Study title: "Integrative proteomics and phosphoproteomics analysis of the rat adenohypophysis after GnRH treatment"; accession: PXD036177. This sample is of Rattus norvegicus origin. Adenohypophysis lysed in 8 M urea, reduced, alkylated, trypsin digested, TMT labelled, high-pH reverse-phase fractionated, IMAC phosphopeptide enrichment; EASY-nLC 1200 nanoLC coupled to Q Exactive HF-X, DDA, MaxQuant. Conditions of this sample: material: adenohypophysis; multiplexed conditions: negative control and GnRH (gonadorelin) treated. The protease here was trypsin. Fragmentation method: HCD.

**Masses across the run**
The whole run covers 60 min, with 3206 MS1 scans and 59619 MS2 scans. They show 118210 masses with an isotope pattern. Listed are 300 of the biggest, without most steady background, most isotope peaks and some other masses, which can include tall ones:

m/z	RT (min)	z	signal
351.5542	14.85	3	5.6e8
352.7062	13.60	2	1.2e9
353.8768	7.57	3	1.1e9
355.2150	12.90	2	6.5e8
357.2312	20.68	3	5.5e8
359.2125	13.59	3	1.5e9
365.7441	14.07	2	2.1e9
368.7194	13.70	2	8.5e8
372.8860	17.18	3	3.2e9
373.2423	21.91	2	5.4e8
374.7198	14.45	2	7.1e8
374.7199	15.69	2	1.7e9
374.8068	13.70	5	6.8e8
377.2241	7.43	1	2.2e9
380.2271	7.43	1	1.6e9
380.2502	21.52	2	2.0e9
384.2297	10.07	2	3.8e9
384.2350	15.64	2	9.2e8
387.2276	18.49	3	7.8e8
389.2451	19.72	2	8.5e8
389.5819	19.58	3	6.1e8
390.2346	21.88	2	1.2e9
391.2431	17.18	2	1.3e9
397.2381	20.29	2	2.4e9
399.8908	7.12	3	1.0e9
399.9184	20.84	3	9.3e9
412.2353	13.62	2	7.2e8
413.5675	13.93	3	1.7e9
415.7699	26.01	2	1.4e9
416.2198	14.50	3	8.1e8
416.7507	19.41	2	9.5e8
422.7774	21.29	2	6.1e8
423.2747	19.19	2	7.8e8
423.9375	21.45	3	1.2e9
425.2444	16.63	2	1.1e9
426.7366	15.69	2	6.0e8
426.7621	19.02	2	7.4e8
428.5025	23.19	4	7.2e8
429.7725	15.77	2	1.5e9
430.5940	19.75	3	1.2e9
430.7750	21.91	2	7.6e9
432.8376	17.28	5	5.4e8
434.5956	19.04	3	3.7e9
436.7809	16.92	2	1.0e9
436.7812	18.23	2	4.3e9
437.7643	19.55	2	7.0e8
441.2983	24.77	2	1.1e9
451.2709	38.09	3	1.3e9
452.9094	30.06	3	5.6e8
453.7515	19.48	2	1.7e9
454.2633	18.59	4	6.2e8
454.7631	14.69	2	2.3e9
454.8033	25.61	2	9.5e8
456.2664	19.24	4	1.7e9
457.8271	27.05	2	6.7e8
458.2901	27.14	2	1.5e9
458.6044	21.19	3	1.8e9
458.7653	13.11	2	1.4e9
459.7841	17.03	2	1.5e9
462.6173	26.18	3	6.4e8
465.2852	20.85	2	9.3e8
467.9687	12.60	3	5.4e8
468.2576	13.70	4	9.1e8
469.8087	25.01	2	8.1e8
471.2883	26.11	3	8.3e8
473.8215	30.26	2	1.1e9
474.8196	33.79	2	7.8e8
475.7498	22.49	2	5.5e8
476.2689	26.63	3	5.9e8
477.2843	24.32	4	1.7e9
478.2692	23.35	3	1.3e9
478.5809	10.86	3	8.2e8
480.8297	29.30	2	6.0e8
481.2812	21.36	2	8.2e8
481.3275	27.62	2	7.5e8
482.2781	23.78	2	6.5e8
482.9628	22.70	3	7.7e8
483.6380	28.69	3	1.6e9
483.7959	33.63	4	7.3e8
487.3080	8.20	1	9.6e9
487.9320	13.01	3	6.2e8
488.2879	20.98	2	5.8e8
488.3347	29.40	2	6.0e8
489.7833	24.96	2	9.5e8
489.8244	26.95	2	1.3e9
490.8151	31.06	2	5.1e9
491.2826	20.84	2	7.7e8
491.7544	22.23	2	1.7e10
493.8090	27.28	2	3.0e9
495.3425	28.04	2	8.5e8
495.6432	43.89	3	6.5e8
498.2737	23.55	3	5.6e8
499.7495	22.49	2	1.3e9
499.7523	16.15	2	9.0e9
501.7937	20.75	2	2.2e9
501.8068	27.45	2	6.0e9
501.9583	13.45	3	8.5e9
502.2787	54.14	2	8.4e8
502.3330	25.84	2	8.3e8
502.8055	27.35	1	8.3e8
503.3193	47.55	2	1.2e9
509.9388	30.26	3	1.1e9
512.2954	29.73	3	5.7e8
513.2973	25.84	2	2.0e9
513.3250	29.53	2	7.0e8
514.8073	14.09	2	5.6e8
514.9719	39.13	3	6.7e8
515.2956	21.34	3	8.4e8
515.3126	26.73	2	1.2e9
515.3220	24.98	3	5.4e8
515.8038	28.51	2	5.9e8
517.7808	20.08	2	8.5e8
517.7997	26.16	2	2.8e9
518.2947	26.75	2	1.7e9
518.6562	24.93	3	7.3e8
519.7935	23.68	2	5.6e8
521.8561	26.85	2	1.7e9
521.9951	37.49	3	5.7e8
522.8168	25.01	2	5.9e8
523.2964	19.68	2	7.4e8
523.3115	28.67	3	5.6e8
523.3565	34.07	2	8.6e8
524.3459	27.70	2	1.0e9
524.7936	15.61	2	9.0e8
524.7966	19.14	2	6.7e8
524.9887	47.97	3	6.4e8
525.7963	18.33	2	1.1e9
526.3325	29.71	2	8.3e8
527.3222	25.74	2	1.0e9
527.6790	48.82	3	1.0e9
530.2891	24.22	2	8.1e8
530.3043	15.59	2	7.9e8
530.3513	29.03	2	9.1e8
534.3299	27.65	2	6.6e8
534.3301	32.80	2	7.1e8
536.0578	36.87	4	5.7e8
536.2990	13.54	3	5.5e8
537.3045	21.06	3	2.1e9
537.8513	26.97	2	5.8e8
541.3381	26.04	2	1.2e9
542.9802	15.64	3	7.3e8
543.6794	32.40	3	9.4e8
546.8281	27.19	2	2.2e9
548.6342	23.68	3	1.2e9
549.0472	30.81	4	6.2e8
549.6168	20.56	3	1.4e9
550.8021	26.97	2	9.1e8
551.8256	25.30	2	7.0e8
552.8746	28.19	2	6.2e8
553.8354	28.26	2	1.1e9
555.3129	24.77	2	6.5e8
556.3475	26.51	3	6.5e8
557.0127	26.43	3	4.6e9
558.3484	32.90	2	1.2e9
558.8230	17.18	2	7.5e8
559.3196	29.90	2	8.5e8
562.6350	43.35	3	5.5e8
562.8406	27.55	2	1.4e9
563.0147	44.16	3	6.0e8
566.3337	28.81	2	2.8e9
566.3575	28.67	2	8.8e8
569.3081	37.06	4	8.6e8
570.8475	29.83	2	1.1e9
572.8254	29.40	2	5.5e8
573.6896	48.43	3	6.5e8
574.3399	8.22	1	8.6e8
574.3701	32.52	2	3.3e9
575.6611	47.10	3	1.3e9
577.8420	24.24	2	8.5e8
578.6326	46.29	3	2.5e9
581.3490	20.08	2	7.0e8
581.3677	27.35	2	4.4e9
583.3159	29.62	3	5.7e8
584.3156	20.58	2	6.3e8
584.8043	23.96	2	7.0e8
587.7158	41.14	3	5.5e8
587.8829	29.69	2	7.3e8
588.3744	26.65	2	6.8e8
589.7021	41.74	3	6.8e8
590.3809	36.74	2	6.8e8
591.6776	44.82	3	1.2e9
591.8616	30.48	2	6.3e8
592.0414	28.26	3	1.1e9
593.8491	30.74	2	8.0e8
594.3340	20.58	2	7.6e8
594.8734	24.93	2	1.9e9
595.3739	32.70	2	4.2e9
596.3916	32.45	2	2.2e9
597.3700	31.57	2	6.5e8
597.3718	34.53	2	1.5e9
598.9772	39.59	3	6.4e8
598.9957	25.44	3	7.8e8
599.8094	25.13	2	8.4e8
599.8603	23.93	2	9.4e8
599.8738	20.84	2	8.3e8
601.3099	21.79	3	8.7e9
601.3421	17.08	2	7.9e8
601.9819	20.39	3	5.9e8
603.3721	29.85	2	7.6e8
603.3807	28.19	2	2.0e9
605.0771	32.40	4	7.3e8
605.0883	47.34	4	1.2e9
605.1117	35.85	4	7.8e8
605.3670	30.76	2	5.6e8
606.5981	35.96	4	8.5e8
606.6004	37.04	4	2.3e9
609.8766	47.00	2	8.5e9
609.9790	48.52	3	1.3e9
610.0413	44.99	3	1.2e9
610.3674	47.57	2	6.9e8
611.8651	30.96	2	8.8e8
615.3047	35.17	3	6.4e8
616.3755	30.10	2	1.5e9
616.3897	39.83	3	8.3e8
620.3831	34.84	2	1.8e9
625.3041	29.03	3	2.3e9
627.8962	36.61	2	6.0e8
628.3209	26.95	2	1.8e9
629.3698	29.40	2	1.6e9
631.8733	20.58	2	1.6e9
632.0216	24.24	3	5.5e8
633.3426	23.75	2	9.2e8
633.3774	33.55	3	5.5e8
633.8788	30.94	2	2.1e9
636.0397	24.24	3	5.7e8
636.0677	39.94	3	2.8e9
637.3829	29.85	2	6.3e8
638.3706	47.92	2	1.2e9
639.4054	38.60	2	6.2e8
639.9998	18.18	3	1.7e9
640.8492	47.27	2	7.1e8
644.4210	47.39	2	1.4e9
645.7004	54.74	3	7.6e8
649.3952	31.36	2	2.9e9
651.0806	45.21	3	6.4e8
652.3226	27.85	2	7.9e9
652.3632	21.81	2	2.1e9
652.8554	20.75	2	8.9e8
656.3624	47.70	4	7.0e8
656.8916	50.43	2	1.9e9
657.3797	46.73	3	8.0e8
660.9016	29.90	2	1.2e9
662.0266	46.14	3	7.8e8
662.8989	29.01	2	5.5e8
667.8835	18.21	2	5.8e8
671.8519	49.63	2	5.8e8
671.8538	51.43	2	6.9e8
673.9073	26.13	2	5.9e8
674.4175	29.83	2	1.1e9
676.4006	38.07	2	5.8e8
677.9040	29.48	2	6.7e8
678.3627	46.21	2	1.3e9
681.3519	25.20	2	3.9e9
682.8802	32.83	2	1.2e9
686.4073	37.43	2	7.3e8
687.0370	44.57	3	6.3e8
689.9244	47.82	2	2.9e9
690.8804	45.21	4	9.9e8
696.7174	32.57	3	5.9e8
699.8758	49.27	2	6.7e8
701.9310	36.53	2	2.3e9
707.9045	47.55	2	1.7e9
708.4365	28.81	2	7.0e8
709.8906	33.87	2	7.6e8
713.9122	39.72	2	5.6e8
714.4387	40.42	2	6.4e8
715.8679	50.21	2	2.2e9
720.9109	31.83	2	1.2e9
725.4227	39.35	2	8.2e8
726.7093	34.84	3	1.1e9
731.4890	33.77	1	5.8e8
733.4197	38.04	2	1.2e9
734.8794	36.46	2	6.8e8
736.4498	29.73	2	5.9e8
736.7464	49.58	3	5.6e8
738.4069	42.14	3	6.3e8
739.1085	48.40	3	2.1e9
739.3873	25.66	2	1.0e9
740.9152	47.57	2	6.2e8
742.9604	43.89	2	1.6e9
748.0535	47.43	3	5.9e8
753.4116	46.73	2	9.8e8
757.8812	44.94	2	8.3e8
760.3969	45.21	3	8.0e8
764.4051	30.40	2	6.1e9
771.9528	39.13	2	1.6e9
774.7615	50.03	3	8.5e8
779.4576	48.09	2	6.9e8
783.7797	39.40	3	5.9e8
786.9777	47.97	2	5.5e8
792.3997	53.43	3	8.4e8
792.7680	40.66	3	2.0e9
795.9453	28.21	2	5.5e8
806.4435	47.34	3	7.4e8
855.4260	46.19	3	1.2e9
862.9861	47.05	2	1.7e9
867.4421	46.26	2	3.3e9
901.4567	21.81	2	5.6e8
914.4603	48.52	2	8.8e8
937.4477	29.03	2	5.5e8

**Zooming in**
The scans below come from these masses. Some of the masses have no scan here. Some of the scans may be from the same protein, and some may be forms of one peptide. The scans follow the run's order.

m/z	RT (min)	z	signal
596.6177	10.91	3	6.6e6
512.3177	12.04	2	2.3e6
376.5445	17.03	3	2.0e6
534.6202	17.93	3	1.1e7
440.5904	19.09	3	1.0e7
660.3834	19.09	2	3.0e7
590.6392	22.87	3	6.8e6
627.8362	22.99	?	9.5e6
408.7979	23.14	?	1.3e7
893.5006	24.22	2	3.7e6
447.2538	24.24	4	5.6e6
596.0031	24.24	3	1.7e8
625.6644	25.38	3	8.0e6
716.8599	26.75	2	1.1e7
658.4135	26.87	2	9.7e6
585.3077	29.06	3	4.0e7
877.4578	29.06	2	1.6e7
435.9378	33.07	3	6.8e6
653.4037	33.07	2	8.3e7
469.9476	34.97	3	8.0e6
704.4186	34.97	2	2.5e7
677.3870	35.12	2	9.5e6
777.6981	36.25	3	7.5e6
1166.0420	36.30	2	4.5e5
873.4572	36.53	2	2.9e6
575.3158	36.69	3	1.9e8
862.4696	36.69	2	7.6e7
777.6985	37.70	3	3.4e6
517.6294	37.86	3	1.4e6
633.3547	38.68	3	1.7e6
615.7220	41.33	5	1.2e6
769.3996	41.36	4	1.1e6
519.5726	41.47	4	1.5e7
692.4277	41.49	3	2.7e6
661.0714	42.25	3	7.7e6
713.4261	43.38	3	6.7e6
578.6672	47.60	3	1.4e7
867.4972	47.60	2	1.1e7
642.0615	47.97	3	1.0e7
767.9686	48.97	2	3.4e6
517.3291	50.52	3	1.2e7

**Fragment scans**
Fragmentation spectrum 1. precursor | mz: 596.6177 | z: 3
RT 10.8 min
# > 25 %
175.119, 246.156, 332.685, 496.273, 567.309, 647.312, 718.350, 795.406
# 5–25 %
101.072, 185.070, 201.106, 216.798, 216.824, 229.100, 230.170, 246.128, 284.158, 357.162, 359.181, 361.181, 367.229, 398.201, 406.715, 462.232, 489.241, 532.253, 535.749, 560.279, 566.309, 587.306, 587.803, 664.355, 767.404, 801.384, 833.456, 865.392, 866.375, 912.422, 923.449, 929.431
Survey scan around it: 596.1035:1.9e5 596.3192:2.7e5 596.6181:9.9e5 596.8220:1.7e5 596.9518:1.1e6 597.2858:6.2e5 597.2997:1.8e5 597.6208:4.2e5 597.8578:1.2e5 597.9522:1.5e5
Explained peaks: 175.119 y1, 246.156 y2, 361.181 y3, 489.241 y4, 560.279 y5, 647.312 y6, 718.350 y7, 865.392 y8, 367.229 b1, 496.273 b2, 567.309 b3, 284.158 b3 2+, 664.355 b4, 332.685 b4 2+, 795.406 b5, 398.201 b5 2+, 923.449 b6, 462.232 b6 2+, 535.749 b7 2+, 801.384 y8-CH4SO, 767.404 a5, 201.106 int. PM-CO, 229.100 int. PM, 357.162 int. PMQ, 101.072 Q immonium, 230.170 tag ion
Best hit: (tmt)-HEAPMQM(ox)ASAQDAR
Est. probability: 99%
Protein: Ras-related protein Rab-3C (Rab3c, P62824)

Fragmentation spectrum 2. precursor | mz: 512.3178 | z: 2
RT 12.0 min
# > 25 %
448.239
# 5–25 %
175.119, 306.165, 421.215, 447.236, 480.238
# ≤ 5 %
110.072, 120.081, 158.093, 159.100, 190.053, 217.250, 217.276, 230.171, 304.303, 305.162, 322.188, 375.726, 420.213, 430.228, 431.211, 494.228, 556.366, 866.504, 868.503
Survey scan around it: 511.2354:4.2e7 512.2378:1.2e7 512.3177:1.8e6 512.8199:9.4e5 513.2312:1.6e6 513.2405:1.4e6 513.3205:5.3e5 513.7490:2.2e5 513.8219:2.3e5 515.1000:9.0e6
Explained peaks: 175.119 y1, 556.366 b4, 375.726 b6 2+, 158.093 y1-NH3, 110.072 H immonium, 230.171 tag ion
Best hit: (tmt)-AIAAHGVR
Est. probability: 75%
Protein: Integrator complex subunit 7 (Ints7, A0ABK0LTG8), if the peptide is right

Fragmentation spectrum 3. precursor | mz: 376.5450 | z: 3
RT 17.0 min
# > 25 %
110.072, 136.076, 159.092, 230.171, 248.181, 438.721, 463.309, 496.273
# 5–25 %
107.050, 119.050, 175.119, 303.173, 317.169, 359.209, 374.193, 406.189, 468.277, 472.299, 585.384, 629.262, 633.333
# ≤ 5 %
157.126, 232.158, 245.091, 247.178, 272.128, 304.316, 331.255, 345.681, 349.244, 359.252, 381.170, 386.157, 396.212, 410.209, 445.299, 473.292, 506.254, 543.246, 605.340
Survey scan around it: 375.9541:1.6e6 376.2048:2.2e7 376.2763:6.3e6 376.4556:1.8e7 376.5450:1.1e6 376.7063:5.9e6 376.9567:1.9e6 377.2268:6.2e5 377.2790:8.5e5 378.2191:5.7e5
Explained peaks: 175.119 y1, 406.189 y3, 543.246 y4, 272.128 y4 2+, 359.209 b1, 472.299 b2, 585.384 b3, 110.072 H immonium, 230.171 tag ion
Best hit: (tmt)-ELLHC(cam)AR
Est. probability: 95%
Protein: RUNX1 partner transcriptional co-repressor 1 (Runx1t1, A0A0G2K0G0)

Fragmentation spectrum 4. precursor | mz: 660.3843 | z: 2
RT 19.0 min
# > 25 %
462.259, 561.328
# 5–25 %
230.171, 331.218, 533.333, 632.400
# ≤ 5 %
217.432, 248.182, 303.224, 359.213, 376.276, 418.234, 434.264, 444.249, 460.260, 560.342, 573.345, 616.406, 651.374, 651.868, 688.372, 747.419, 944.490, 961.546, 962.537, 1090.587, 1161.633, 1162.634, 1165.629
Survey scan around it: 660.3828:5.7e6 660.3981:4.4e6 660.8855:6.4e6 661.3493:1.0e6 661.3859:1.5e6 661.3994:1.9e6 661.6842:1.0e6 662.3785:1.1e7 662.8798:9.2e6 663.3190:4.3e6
Explained peaks: 376.276 y1, 632.400 y3, 747.419 y4, 961.546 y6, 359.213 b1, 460.260 b2, 573.345 b3, 688.372 b4, 944.490 b6, 331.218 a1, 651.374 precursor-H2O 2+, 651.868 precursor-NH3 2+, 230.171 tag ion
Best hit: (tmt)-ETLDQQK(tmt)
Est. probability: 99%
Protein: Coatomer subunit alpha (Copa, A6JG21)

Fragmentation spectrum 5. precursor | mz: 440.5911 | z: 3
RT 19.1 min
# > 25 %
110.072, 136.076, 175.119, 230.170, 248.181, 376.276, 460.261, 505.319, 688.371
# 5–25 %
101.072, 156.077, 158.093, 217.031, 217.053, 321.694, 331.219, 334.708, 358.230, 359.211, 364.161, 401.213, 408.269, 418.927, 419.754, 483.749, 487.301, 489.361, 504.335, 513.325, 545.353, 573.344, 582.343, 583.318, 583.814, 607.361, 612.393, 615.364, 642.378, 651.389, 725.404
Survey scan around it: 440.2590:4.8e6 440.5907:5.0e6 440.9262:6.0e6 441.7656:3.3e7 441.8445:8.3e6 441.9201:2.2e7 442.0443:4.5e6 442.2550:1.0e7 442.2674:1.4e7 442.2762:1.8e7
The same neutral mass as scan 4, in a different charge state and at about the same time. The peaks in common include scan 4's b1, b2, b3, b4 and y1.
Explained peaks: 376.276 y1, 504.335 y2, 359.211 b1, 460.261 b2, 573.344 b3, 688.371 b4, 615.364 y3-NH3, 331.219 a1, 545.353 a3, 101.072 Q immonium, 230.170 tag ion
Best hit: (tmt)-ETLDQQK(tmt)
Est. probability: 99%
Protein: Coatomer subunit alpha (Copa, A6JG21)

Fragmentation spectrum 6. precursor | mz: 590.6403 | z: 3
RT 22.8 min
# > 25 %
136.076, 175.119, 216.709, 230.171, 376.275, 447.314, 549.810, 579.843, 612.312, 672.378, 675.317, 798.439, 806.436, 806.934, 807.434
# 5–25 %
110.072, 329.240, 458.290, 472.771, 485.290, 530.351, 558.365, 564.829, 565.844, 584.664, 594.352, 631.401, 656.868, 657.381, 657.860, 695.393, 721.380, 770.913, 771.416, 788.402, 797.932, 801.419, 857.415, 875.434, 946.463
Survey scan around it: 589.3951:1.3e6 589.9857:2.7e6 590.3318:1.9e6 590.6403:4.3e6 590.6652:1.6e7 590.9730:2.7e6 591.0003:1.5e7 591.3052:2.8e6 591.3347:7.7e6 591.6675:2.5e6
Explained peaks: 376.275 y1, 447.314 y2, 594.352 y3, 695.393 y4, 675.317 b4, 788.402 b5, 875.434 b6, 946.463 b7, 530.351 y3-CH4SO, 631.401 y4-CH4SO, 806.436 y5-H2O, 857.415 b6-H2O, 230.171 tag ion
Best hit: (tmt)-NSEDLSAETM(ox)AK(tmt)
Est. probability: 99%
Protein: Protein phosphatase methylesterase 1 (Ppme1, Q4FZT2)

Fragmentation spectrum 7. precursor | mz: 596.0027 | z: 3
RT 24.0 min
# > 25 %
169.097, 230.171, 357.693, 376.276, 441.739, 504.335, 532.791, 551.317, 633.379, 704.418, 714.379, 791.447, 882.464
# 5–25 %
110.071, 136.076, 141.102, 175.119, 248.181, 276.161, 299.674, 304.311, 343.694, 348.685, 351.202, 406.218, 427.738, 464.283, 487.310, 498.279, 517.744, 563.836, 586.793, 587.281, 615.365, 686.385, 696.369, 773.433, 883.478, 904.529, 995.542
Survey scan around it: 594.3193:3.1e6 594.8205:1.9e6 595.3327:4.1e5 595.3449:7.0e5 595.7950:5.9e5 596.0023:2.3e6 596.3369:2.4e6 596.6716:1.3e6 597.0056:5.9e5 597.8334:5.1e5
Explained peaks: 376.276 y1, 504.335 y2, 633.379 y3, 704.418 y4, 791.447 y5, 904.529 y6, 464.283 b2, 551.317 b3, 276.161 b3 2+, 714.379 b4, 357.693 b4 2+, 406.218 b5 2+, 882.464 b6, 441.739 b6 2+, 995.542 b7, 498.279 b7 2+, 487.310 y2-NH3, 615.365 y3-H2O, 773.433 y5-H2O, 696.369 b4-H2O, 348.685 b4-H2O 2+, 532.791 b8-H2O 2+, 686.385 a4, 141.102 int. PA-CO, 169.097 int. PA, 110.071 H immonium, 136.076 Y immonium, 230.171 tag ion
Best hit: (tmt)-PHSYPALSAEQK(tmt)
Est. probability: 99%
Protein: Fructose-bisphosphate aldolase C (Aldoc, P09117)

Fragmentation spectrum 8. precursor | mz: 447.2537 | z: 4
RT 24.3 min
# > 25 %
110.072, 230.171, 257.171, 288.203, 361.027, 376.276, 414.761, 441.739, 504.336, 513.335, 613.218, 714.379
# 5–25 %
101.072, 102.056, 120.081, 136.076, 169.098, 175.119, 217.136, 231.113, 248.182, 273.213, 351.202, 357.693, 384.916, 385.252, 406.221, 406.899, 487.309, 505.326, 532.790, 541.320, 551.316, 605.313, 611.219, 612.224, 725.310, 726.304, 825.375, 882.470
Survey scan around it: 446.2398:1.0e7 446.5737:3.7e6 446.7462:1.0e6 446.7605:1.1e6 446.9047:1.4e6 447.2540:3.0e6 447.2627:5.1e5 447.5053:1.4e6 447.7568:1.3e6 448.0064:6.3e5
Same neutral mass as scan 7, at another charge and at about the same time. The peaks in common include scan 7's b3, b4, b4 2+, b5 2+, b6, b6 2+, y1 and y2.
Explained peaks: 376.276 y1, 504.336 y2, 551.316 b3, 714.379 b4, 357.693 b4 2+, 406.221 b5 2+, 882.470 b6, 441.739 b6 2+, 487.309 y2-NH3, 532.790 b8-H2O 2+, 169.098 int. PA, 101.072 Q immonium, 102.056 E immonium, 110.072 H immonium, 136.076 Y immonium, 230.171 tag ion
Best hit: (tmt)-PHSYPALSAEQK(tmt)
Est. probability: 99%
Protein: Fructose-bisphosphate aldolase C (Aldoc, P09117)

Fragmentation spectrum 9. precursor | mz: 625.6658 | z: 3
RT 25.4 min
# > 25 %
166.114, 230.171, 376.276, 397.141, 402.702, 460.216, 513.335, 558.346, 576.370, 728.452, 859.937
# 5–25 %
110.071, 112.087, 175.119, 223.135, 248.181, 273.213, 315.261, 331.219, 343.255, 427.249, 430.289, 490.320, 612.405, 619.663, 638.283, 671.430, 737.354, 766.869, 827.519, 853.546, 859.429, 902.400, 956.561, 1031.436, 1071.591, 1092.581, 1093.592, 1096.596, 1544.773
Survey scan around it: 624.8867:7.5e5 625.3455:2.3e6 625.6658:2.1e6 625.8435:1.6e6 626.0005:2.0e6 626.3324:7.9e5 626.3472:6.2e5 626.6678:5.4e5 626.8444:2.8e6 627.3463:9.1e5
Explained peaks: 175.119 y1, 331.219 y2, 166.114 y2 2+, 223.135 y3 2+, 402.702 y6 2+, 460.216 y7 2+, 766.869 y13 2+, 343.255 b1, 430.289 b2, 558.346 b3, 671.430 b4, 728.452 b5, 827.519 b6, 956.561 b7, 1071.591 b8, 1544.773 b12, 902.400 y7-NH3, 1031.436 y8-NH3, 315.261 a1, 619.663 precursor-H2O 3+, 112.087 R-NH3 immonium, 230.171 tag ion
Best hit: (tmt)-LSQIGVEN(deam)TEENRR
Est. probability: 85%
Close rivals: (tmt)-LSQIGVENTEEN(deam)RR (10%)
The fragments leave the site open.
Protein: Fructose-bisphosphate aldolase C (Aldoc, P09117)

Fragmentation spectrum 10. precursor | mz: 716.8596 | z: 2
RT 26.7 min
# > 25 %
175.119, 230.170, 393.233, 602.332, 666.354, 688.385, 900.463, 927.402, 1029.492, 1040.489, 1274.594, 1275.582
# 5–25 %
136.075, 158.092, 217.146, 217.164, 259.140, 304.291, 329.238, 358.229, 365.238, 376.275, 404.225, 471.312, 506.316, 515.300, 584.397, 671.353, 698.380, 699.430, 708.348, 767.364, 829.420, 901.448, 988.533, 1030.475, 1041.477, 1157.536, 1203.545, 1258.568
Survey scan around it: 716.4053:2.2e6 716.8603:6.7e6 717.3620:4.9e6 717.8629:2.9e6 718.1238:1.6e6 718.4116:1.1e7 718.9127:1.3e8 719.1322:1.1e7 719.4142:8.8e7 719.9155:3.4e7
Explained peaks: 175.119 y1, 404.225 y3, 767.364 y6, 927.402 y7, 1040.489 y8, 393.233 b1, 506.316 b2, 666.354 b3, 829.420 b4, 900.463 b5, 1029.492 b6, 1157.536 b7, 158.092 y1-NH3, 259.140 y2-NH3, 365.238 a1, 708.348 precursor-NH3 2+, 136.075 Y immonium, 230.170 tag ion
Best hit: (tmt)-YIC(cam)YAEQTR
Est. probability: 99%
Protein: 5'-nucleotidase domain containing 3 (Nt5dc3, D3ZAI6)

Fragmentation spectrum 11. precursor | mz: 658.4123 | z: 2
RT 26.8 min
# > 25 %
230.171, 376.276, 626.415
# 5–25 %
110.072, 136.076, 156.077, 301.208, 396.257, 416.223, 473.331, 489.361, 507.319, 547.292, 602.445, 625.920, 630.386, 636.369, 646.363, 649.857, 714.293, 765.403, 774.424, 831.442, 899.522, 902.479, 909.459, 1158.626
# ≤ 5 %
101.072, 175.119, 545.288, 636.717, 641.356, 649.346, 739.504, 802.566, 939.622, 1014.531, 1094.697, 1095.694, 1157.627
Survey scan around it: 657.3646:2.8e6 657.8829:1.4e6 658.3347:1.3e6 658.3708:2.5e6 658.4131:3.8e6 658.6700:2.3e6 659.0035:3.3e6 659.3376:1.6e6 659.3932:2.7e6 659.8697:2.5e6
Explained peaks: 376.276 y1, 489.361 y2, 602.445 y3, 802.566 y5, 939.622 y6, 626.415 precursor-CH4SO 2+, 110.072 H immonium, 230.171 tag ion
Best hit: (tmt)-M(ox)HSLLIK(tmt)
Est. probability: 75%
Close rivals: (tmt)-SM(ox)LHILK(tmt) (20%)
The fragments do not clearly separate these candidates.
Protein: Coatomer subunit alpha (Copa, A6JG21), if the peptide is right
Likely also present: (tmt)-ESTVQGAYGSEEMK(tmt) [z=3] - 507.319 y2, 547.292 b3, 646.363 b4, 765.403 y4, 774.424 b5, 831.442 b6, 902.479 b7, 909.459 y6

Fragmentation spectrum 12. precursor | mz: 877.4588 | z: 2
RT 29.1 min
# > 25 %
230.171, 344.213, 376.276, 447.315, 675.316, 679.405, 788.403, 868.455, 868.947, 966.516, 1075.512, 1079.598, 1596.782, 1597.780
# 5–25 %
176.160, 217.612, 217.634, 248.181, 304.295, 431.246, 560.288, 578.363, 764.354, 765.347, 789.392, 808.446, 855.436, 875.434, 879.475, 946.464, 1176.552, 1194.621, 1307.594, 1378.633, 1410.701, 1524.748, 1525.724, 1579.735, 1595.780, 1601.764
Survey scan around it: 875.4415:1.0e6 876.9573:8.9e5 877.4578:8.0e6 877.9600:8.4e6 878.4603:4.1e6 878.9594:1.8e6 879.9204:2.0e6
Compared with scan 6, the neutral mass is about 16.00 Da lighter. Shared peaks include that scan's b4, b5, b6, b7, y1 and y2. Shifted by that mass: that scan's y3 to 578.363, y4 to 679.405.
Explained peaks: 376.276 y1, 447.315 y2, 578.363 y3, 679.405 y4, 808.446 y5, 879.475 y6, 966.516 y7, 1079.598 y8, 1194.621 y9, 1410.701 y11, 344.213 b1, 431.246 b2, 560.288 b3, 675.316 b4, 788.403 b5, 875.434 b6, 946.464 b7, 1075.512 b8, 1176.552 b9, 1307.594 b10, 1378.633 b11, 868.455 precursor-H2O 2+, 868.947 precursor-NH3 2+, 230.171 tag ion
Best hit: (tmt)-NSEDLSAETMAK(tmt)
Est. probability: 99%
Protein: Protein phosphatase methylesterase 1 (Ppme1, Q4FZT2)

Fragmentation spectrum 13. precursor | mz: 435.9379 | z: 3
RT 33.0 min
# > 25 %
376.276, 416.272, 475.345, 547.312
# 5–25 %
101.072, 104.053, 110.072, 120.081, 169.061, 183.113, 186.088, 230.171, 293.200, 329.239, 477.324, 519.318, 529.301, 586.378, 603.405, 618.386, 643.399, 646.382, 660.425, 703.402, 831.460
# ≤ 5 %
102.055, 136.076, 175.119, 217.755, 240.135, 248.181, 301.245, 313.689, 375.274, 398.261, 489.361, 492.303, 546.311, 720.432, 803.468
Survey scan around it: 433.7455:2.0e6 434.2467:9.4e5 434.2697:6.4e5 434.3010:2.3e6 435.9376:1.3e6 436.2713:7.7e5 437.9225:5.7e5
Explained peaks: 376.276 y1, 475.345 y2, 603.405 y3, 660.425 y4, 329.239 b1, 416.272 b2, 547.312 b3, 646.382 b4, 703.402 b5, 831.460 b6, 586.378 y3-NH3, 643.399 y4-NH3, 398.261 b2-H2O, 529.301 b3-H2O, 301.245 a1, 519.318 a3, 618.386 a4, 803.468 a6, 186.088 int. GQ, 101.072 Q immonium, 104.053 M immonium, 230.171 tag ion
Best hit: (tmt)-VSMVGQVK(tmt)
Est. probability: 99%
Protein: Protein phosphatase methylesterase 1 (Ppme1, Q4FZT2)

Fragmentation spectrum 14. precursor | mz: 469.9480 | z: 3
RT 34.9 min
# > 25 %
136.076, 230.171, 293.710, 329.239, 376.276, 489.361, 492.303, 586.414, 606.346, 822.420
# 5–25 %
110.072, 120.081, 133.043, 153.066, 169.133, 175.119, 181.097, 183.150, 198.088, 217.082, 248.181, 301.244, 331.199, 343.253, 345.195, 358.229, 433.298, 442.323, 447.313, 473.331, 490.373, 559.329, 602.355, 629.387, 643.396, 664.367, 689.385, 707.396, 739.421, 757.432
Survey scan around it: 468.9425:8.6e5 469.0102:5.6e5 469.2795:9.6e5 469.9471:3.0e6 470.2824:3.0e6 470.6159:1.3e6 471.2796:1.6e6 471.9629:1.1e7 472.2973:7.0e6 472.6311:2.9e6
Explained peaks: 376.276 y1, 489.361 y2, 586.414 y3, 293.710 y3 2+, 329.239 b1, 492.303 b2, 606.346 b3, 707.396 b4, 822.420 b5, 689.385 b4-H2O, 301.244 a1, 217.082 int. TD, 136.076 Y immonium, 230.171 tag ion
Best hit: (tmt)-VYNTDPLK(tmt)
Est. probability: 99%
Protein: WD repeat domain phosphoinositide-interacting protein 3 (Wdr45b, Q2MCP5)

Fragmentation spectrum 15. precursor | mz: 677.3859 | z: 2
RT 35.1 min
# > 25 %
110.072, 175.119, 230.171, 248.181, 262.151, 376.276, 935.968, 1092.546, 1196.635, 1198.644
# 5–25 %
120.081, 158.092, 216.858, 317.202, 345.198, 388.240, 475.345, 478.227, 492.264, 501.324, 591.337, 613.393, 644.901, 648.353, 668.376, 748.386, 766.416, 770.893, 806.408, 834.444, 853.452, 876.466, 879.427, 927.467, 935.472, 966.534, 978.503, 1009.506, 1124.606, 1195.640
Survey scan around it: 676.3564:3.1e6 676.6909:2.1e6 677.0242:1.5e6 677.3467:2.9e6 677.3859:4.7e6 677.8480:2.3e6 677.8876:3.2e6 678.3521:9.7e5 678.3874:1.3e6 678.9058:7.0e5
Explained peaks: 376.276 y1, 475.345 y2, 766.416 y4, 853.452 y5, 966.534 y6, 317.202 b1, 388.240 b2, 501.324 b3, 748.386 b5, 879.427 b6, 978.503 b7, 668.376 precursor-H2O 2+, 230.171 tag ion
Best hit: (tmt)-SALSC(cam)MVK(tmt)
Est. probability: 99%
Protein: Integrator complex subunit 7 (Ints7, A0ABK0LTG8)
Likely also present: (tmt)-DFVGLDTDSR [z=2] - 175.119 y1, 262.151 y2, 478.227 y4, 492.264 b2, 591.337 b3, 648.353 b4, 876.466 b6, 1092.546 b8

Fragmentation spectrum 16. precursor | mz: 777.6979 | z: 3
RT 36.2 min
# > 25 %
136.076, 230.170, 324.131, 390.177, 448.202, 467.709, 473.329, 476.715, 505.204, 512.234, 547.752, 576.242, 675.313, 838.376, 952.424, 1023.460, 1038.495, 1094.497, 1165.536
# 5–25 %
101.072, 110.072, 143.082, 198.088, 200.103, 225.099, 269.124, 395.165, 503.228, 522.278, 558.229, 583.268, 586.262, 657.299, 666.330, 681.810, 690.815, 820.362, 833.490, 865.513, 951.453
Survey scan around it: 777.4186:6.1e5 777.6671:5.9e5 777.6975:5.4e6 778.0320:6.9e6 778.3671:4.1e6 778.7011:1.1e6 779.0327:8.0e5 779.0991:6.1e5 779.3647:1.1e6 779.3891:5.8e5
Explained peaks: 390.177 y3, 505.204 y4, 576.242 y5, 675.313 y6, 951.453 y8, 1038.495 y9, 522.278 b2, 666.330 b4, 838.376 b6, 952.424 b8, 1023.460 b9, 1094.497 b10, 1165.536 b11, 820.362 b6-H2O, 143.082 int. AA, 200.103 int. AQ, 324.131 int. AN(deam)H, 395.165 int. AN(deam)HA, 101.072 Q immonium, 110.072 H immonium, 136.076 Y immonium, 230.170 tag ion
Best hit: (tmt)-YEGSGDGGAAAQSLYVAN(deam)HAY
Est. probability: 99%
Protein: Fructose-bisphosphate aldolase C (Aldoc, P09117)

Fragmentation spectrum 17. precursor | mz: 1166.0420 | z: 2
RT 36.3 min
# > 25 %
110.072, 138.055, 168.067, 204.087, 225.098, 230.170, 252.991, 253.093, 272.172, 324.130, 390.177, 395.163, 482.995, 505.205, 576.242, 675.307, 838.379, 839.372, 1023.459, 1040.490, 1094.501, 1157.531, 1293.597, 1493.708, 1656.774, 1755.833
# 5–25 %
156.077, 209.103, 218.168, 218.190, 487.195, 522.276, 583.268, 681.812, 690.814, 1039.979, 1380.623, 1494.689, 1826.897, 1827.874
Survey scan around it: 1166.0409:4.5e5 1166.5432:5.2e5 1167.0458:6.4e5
Same neutral mass as scan 16, in a different charge state and at about the same time. Shared peaks include that scan's b2, b6, b9, b10, y3, y4, y5 and y6.
Explained peaks: 390.177 y3, 505.205 y4, 576.242 y5, 675.307 y6, 522.276 b2, 838.379 b6, 1023.459 b9, 1094.501 b10, 1293.597 b12, 1380.623 b13, 1493.708 b14, 1656.774 b15, 1755.833 b16, 1039.979 b19 2+, 487.195 y4-H2O, 1157.531 precursor-NH3 2+, 209.103 int. HA, 225.098 int. N(deam)H-CO, 253.093 int. N(deam)H, 324.130 int. AN(deam)H, 110.072 H immonium, 230.170 tag ion
Best hit: (tmt)-YEGSGDGGAAAQSLYVAN(deam)HAY
Est. probability: 98%
Protein: Fructose-bisphosphate aldolase C (Aldoc, P09117)

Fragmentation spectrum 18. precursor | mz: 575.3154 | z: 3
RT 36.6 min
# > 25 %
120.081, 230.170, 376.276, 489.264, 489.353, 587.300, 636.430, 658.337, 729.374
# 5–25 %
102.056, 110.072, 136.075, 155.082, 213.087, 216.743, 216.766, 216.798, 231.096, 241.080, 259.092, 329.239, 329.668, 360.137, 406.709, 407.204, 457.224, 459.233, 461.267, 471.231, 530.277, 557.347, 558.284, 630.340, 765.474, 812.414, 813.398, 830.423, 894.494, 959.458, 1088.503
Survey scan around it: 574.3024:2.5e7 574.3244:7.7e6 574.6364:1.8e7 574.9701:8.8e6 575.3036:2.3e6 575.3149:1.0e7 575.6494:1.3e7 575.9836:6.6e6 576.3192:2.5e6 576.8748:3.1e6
Explained peaks: 376.276 y1, 489.353 y2, 636.430 y3, 765.474 y4, 459.233 b2, 530.277 b3, 587.300 b4, 658.337 b5, 729.374 b6, 830.423 b7, 959.458 b8, 1088.503 b9, 812.414 b7-H2O, 813.398 b7-NH3, 630.340 a5, 213.087 int. TE-H2O, 231.096 int. TE, 241.080 int. EE-H2O, 259.092 int. EE, 102.056 E immonium, 120.081 F immonium, 230.170 tag ion
Best hit: (tmt)-DNAGAATEEFIK(tmt)
Est. probability: 99%
Protein: Fructose-bisphosphate aldolase C (Aldoc, P09117)

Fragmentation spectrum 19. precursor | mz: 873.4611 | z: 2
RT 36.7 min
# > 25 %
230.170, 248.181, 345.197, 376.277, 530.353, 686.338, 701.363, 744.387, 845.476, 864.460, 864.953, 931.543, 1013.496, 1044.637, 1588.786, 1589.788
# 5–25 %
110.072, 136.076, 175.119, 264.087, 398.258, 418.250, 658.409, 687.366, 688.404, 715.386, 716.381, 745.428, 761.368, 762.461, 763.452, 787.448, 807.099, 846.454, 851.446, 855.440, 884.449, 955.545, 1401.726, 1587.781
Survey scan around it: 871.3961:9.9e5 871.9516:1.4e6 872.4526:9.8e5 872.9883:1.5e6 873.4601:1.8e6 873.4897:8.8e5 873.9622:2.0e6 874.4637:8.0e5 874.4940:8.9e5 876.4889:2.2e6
Explained peaks: -
Best hit: no confident match

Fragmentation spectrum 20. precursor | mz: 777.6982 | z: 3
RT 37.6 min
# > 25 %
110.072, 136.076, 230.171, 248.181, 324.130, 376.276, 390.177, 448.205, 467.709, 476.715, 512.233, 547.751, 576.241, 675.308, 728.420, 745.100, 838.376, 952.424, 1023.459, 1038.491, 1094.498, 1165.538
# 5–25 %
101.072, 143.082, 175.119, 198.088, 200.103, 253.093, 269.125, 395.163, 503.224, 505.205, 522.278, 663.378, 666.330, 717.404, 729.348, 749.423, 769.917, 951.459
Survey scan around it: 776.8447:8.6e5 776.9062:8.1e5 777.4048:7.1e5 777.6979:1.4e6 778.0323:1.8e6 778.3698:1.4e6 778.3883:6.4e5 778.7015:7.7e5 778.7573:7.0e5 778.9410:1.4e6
The same precursor as scan 16. The peaks in common include that scan's b10, b11, y3, y4, y5, y6, y8 and y9.
Explained peaks: 390.177 y3, 505.205 y4, 576.241 y5, 675.308 y6, 951.459 y8, 1038.491 y9, 522.278 b2, 666.330 b4, 838.376 b6, 952.424 b8, 1023.459 b9, 1094.498 b10, 1165.538 b11, 143.082 int. AA, 200.103 int. AQ, 253.093 int. N(deam)H, 324.130 int. AN(deam)H, 101.072 Q immonium, 110.072 H immonium, 136.076 Y immonium, 230.171 tag ion
Best hit: (tmt)-YEGSGDGGAAAQSLYVAN(deam)HAY
Est. probability: 99%
Protein: Fructose-bisphosphate aldolase C (Aldoc, P09117)

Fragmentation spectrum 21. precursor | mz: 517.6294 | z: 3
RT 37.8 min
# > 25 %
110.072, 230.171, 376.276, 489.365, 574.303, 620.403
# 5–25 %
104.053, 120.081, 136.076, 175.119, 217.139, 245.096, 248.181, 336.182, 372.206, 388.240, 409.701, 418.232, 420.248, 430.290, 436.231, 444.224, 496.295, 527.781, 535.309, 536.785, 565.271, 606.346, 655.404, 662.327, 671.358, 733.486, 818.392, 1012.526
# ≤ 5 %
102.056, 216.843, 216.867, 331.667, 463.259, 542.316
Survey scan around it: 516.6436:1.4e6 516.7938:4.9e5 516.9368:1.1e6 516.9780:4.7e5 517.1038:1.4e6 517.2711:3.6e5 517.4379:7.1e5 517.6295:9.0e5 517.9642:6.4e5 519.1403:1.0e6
Explained peaks: 376.276 y1, 489.365 y2, 620.403 y3, 733.486 y4, 574.303 b3, 671.358 b4, 818.392 b5, 496.295 precursor-CH4SO 3+, 104.053 M immonium, 230.171 tag ion
Best hit: (tmt)-QTDPM(ox)IMLK(tmt)
Est. probability: 99%
Protein: WD40 repeat-containing protein SMU1 (Smu1, Q99M63)

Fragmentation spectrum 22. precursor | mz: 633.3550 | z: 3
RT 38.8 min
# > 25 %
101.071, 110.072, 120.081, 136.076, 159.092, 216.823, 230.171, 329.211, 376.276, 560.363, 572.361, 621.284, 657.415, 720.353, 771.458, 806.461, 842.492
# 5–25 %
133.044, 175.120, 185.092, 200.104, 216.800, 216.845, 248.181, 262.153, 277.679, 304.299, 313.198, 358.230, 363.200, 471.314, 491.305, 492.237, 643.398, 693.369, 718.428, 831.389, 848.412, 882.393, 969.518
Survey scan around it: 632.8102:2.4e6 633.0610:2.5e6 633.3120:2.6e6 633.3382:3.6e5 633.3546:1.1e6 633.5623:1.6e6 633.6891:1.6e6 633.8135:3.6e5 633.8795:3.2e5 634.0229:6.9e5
Explained peaks: 376.276 y1, 560.363 y3, 657.415 y4, 329.211 y4 2+, 771.458 y5, 806.461 b5, 969.518 b6, 120.081 F immonium, 136.076 Y immonium, 230.171 tag ion
Best hit: (tmt)-TNTFLYTGNPPSK(tmt)
Est. probability: 99%
Protein: 5'-nucleotidase (Nt5e, P21588)

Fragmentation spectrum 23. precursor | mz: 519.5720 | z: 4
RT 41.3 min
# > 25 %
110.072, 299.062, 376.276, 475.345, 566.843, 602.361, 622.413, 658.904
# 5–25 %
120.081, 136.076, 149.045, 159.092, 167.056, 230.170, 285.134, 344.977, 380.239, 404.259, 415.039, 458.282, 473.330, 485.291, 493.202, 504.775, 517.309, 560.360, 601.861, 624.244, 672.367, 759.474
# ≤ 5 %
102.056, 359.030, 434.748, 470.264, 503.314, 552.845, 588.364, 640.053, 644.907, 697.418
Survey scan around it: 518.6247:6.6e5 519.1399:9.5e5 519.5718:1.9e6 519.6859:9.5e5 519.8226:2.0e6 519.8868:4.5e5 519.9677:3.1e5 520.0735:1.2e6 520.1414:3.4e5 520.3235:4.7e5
Explained peaks: 376.276 y1, 475.345 y2, 622.413 y3, 759.474 y4, 380.239 y4 2+, 404.259 b3 2+, 517.309 b5 2+, 566.843 b6 2+, 602.361 b7 2+, 658.904 b8 2+, 485.291 b9 3+, 285.134 int. HF, 102.056 E immonium, 110.072 H immonium, 120.081 F immonium, 136.076 Y immonium, 230.170 tag ion
Best hit: (tmt)-K(tmt)GYPEVALHFVK(tmt)
Est. probability: 99%
Protein: Coatomer subunit alpha (Copa, A6JG21)

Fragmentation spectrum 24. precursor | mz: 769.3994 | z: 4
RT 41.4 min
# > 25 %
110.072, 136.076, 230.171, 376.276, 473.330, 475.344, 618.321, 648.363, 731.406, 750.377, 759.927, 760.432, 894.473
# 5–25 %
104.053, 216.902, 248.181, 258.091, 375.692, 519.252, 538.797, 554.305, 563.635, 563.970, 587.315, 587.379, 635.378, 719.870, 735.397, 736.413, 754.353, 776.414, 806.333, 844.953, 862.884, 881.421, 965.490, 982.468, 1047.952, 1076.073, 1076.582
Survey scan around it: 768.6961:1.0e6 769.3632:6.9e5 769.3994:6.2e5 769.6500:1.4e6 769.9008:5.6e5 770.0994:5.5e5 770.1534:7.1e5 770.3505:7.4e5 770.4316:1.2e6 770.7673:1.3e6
Explained peaks: 376.276 y1, 473.330 y2, 587.379 y3, 1076.582 b7, 538.797 b7 2+, 587.315 b8 2+, 719.870 b10 2+, 776.414 b11 2+, 844.953 b12 2+, 563.635 b12 3+, 894.473 b13 2+, 110.072 H immonium, 136.076 Y immonium, 230.171 tag ion, 563.970 b12 3+ isotope
Best hit: (tmt)-VFTFTHNPHQLHVFETC(cam)YNPK(tmt)
Est. probability: 90%
Protein: WD repeat domain phosphoinositide-interacting protein 3 (Wdr45b, Q2MCP5)

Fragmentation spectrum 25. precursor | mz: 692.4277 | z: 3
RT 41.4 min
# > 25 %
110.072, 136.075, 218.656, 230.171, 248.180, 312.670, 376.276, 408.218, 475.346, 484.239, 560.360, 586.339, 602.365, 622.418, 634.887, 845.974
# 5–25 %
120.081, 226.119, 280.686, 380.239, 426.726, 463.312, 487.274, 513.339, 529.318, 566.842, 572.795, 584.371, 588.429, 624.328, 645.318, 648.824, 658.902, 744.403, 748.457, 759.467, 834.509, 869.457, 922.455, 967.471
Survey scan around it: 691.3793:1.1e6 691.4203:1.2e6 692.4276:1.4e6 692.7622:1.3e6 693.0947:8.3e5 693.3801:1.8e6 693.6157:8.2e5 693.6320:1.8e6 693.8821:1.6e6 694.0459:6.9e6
The same neutral mass as scan 23, at another charge and at about the same time. Shared peaks include that scan's b6 2+, b7 2+, b8 2+, y1, y2, y3, y4 and y4 2+.
Explained peaks: 376.276 y1, 475.346 y2, 622.418 y3, 759.467 y4, 380.239 y4 2+, 634.887 y9 2+, 566.842 b6 2+, 602.365 b7 2+, 658.902 b8 2+, 110.072 H immonium, 120.081 F immonium, 136.075 Y immonium, 230.171 tag ion
Best hit: (tmt)-K(tmt)GYPEVALHFVK(tmt)
Est. probability: 99%
Protein: Coatomer subunit alpha (Copa, A6JG21)

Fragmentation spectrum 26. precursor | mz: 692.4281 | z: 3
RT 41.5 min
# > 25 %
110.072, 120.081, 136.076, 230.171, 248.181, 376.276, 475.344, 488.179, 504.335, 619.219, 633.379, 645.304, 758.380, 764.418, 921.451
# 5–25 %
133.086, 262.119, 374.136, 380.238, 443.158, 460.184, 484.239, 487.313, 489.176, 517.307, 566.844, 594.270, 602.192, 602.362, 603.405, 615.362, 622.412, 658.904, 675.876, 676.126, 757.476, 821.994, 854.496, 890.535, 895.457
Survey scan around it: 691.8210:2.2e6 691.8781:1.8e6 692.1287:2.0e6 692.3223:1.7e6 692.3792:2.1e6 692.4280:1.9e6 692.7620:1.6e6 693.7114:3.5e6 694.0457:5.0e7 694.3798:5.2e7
Same precursor as scan 25 and at about the same time. The peaks in common include scan 25's b6 2+, b7 2+, b8 2+, y1, y2, y3 and y4 2+.
Explained peaks: 376.276 y1, 475.344 y2, 622.412 y3, 380.238 y4 2+, 517.307 b5 2+, 566.844 b6 2+, 602.362 b7 2+, 658.904 b8 2+, 110.072 H immonium, 120.081 F immonium, 136.076 Y immonium, 230.171 tag ion
Best hit: (tmt)-K(tmt)GYPEVALHFVK(tmt)
Est. probability: 99%
Protein: Coatomer subunit alpha (Copa, A6JG21)

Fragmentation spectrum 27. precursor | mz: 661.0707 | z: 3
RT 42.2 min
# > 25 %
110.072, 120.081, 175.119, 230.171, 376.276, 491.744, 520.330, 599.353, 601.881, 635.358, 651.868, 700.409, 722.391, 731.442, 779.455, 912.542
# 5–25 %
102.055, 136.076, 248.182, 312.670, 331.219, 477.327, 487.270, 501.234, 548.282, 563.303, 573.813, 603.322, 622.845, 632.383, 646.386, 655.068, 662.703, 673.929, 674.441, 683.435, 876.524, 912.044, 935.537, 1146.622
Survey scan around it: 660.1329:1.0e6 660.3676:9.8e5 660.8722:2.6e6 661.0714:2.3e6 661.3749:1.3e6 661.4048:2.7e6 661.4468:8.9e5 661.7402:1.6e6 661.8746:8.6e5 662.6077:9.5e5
Explained peaks: 376.276 y1, 520.330 y3, 635.358 y4, 601.881 y7 2+, 331.219 b1, 632.383 b4, 779.455 b5, 673.929 b8 2+, 731.442 b9 2+, 655.068 precursor-H2O 3+, 683.435 int. PIK(tmt)N(deam), 120.081 F immonium, 230.171 tag ion
Best hit: (tmt)-TTSLFPIK(tmt)N(deam)GSK(tmt)
Est. probability: 99%
Protein: Sorting nexin-1 (Snx1, Q99N27)

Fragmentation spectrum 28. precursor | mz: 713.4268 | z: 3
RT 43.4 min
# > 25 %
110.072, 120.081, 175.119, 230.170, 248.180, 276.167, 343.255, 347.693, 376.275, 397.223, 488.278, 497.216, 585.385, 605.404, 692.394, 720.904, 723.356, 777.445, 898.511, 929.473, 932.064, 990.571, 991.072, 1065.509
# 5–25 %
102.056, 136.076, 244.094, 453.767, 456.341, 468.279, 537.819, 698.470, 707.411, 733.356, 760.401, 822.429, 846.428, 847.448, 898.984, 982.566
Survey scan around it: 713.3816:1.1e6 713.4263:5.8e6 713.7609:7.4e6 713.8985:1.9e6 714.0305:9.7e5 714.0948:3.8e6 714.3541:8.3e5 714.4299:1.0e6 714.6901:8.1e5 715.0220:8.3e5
Explained peaks: 175.119 y1, 276.167 y2, 929.473 y8, 692.394 y10 2+, 720.904 y11 2+, 777.445 y12 2+, 898.511 y14 2+, 343.255 b1, 456.341 b2, 585.385 b3, 698.470 b4, 605.404 b7 2+, 932.064 b13 2+, 982.566 b14 2+, 707.411 precursor-H2O 3+, 102.056 E immonium, 230.170 tag ion
Best hit: (tmt)-LLELGPK(tmt)PEVAQQ(deam)TR
Est. probability: 70%
Close rivals: (tmt)-LLELGPK(tmt)PEVAQ(deam)QTR (25%)
The fragments leave the site open.
Protein: Coatomer subunit alpha (Copa, A6JG21)

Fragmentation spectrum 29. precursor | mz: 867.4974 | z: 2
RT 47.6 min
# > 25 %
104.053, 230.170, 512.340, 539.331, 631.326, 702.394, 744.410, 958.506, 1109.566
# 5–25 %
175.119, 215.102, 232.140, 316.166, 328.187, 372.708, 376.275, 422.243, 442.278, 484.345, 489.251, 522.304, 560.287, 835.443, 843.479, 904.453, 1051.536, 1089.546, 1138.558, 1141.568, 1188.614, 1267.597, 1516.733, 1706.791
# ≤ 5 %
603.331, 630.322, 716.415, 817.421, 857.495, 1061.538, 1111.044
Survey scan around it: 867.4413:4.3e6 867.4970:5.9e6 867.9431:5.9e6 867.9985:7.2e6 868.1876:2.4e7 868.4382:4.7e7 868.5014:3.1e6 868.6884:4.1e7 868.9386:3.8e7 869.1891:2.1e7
Explained peaks: 376.275 y1, 744.410 b5, 857.495 b6, 522.304 y7-H2O 2+, 716.415 a5, 230.170 tag ion
Best hit: (tmt)-SLENAIEWSVK(tmt)
Est. probability: 90%
Protein: Protein phosphatase methylesterase 1 (Ppme1, Q4FZT2)
Likely also present: (tmt)-SGDAAIVDM(ox)VPGK(tmt)PMC(cam)VESFSDYPPLGR [z=4] - 175.119 y1, 232.140 y2, 442.278 y4, 489.251 b3, 539.331 y5, 560.287 b4, 631.326 b5, 702.394 y6, 817.421 y7, 843.479 b7, 904.453 y8, 958.506 b8, 1138.558 y10, 1267.597 y11

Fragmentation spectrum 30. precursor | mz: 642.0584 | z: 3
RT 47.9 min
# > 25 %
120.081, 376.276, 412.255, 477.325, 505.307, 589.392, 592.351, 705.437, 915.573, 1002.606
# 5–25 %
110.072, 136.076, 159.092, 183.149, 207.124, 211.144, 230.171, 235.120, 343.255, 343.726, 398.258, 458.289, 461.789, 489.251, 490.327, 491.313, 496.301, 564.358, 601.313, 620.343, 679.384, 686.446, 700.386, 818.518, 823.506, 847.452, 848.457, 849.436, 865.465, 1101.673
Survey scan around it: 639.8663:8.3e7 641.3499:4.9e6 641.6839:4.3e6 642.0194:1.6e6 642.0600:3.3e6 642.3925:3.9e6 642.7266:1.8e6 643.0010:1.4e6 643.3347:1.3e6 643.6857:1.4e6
Explained peaks: 376.276 y1, 477.325 y2, 592.351 y3, 705.437 y4, 818.518 y5, 915.573 y6, 458.289 y6 2+, 1002.606 y7, 1101.673 y8, 343.255 b1, 490.327 b2, 589.392 b3, 686.446 b4, 823.506 b5, 412.255 b5 2+, 461.789 b6 2+, 505.307 b7 2+, 496.301 b7-H2O 2+, 183.149 int. PL-CO, 207.124 int. PH-CO, 211.144 int. PL, 235.120 int. PH, 110.072 H immonium, 120.081 F immonium, 230.171 tag ion
Best hit: (tmt)-IFVPHVSPLLDTK(tmt)
Est. probability: 90%
Protein: Secernin 3 (Scrn3, A0A0G2K189)

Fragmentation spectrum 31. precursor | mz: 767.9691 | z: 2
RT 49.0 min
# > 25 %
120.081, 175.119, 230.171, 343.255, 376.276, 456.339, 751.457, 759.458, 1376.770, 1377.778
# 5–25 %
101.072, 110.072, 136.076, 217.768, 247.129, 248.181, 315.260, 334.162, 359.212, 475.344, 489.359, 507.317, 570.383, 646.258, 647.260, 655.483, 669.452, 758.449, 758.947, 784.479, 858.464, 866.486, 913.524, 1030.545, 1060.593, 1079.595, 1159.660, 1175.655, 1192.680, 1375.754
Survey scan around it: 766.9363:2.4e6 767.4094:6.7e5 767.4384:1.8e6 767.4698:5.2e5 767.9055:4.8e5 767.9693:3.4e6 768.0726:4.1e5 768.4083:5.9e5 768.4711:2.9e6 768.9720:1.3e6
Explained peaks: 376.276 y1, 475.344 y2, 751.457 y4, 866.486 y5, 1079.595 y7, 1192.680 y8, 343.255 b1, 456.339 b2, 570.383 b3, 669.452 b4, 784.479 b5, 913.524 b6, 1060.593 b7, 1159.660 b8, 1175.655 y8-NH3, 315.260 a1, 759.458 precursor-NH3 2+, 120.081 F immonium, 230.171 tag ion
Best hit: (tmt)-ILNVDEFVK(tmt)
Est. probability: 99%
Protein: Integrator complex subunit 7 (Ints7, A0ABK0LTG8)

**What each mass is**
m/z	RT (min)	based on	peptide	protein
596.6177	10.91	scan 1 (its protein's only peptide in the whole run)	(tmt)-HEAPMQM(ox)ASAQDAR	Rab3c (rests on one peptide)
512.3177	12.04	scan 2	(tmt)-AIAAHGVR (uncertain)	Ints7, if the peptide is right
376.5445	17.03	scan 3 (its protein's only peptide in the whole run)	(tmt)-ELLHC(cam)AR	Runx1t1 (rests on one peptide)
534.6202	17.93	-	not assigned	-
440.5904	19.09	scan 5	(tmt)-ETLDQQK(tmt)	Copa
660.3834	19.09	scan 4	(tmt)-ETLDQQK(tmt)	Copa
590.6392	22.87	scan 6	(tmt)-NSEDLSAETM(ox)AK(tmt)	Ppme1
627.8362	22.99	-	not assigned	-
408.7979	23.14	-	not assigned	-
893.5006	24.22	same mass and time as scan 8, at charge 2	(tmt)-PHSYPALSAEQK(tmt)	Aldoc
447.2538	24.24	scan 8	(tmt)-PHSYPALSAEQK(tmt)	Aldoc
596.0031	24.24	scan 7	(tmt)-PHSYPALSAEQK(tmt)	Aldoc
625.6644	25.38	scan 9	(tmt)-LSQIGVEN(deam)TEENRR (site uncertain)	Aldoc
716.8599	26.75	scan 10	(tmt)-YIC(cam)YAEQTR	Nt5dc3
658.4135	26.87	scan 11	(tmt)-M(ox)HSLLIK(tmt) (uncertain)	Copa, if the peptide is right
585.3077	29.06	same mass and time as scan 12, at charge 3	(tmt)-NSEDLSAETMAK(tmt)	Ppme1
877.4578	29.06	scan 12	(tmt)-NSEDLSAETMAK(tmt)	Ppme1
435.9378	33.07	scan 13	(tmt)-VSMVGQVK(tmt)	Ppme1
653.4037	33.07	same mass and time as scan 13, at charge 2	(tmt)-VSMVGQVK(tmt)	Ppme1
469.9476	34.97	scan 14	(tmt)-VYNTDPLK(tmt)	Wdr45b
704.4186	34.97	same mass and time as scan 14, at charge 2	(tmt)-VYNTDPLK(tmt)	Wdr45b
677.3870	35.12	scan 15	(tmt)-SALSC(cam)MVK(tmt)	Ints7
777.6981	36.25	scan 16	(tmt)-YEGSGDGGAAAQSLYVAN(deam)HAY	Aldoc
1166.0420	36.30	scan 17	(tmt)-YEGSGDGGAAAQSLYVAN(deam)HAY	Aldoc
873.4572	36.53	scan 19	not assigned	-
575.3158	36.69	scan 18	(tmt)-DNAGAATEEFIK(tmt)	Aldoc
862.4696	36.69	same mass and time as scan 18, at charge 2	(tmt)-DNAGAATEEFIK(tmt)	Aldoc
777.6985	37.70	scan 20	(tmt)-YEGSGDGGAAAQSLYVAN(deam)HAY	Aldoc
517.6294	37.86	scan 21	(tmt)-QTDPM(ox)IMLK(tmt)	Smu1
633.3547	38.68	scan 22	(tmt)-TNTFLYTGNPPSK(tmt)	Nt5e
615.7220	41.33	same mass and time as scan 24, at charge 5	(tmt)-VFTFTHNPHQLHVFETC(cam)YNPK(tmt)	Wdr45b
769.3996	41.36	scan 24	(tmt)-VFTFTHNPHQLHVFETC(cam)YNPK(tmt)	Wdr45b
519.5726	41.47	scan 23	(tmt)-K(tmt)GYPEVALHFVK(tmt)	Copa
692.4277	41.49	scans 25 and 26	(tmt)-K(tmt)GYPEVALHFVK(tmt)	Copa
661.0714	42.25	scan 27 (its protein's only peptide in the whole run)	(tmt)-TTSLFPIK(tmt)N(deam)GSK(tmt)	Snx1 (rests on one peptide)
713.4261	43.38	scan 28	(tmt)-LLELGPK(tmt)PEVAQQ(deam)TR (site uncertain)	Copa
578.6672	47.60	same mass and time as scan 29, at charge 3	(tmt)-SLENAIEWSVK(tmt)	Ppme1
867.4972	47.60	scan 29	(tmt)-SLENAIEWSVK(tmt)	Ppme1
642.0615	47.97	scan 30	(tmt)-IFVPHVSPLLDTK(tmt)	Scrn3
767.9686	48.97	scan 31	(tmt)-ILNVDEFVK(tmt)	Ints7
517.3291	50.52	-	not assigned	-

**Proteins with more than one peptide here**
- Scans 4, 5, 23, 25, 26 and 28: 3 peptides of Coatomer subunit alpha (Copa, A6JG21). These scans cover residues 632-643, 1076-1082 and 1128-1142 of its 1224 residues. Scan 11 may belong here too.
- Scans 6, 12, 13 and 29: 3 peptides of Protein phosphatase methylesterase 1 (Ppme1, Q4FZT2). These scans cover residues 122-133, 207-217 and 229-236 of its 386 residues.
- Scans 7, 8, 9, 16, 17, 18 and 20: 4 peptides of Fructose-bisphosphate aldolase C (Aldoc, P09117). These scans cover residues 2-13, 44-57, 319-330 and 343-363 of its 363 residues.
- Scans 14 and 24: 2 peptides of WD repeat domain phosphoinositide-interacting protein 3 (Wdr45b, Q2MCP5). These scans cover residues 35-42 and 122-142 of its 344 residues.
- Scans 15 and 31: 2 peptides of Integrator complex subunit 7 (Ints7, A0ABK0LTG8). These scans cover residues 105-113 and 419-426 of its 975 residues. Scan 2 may belong here too.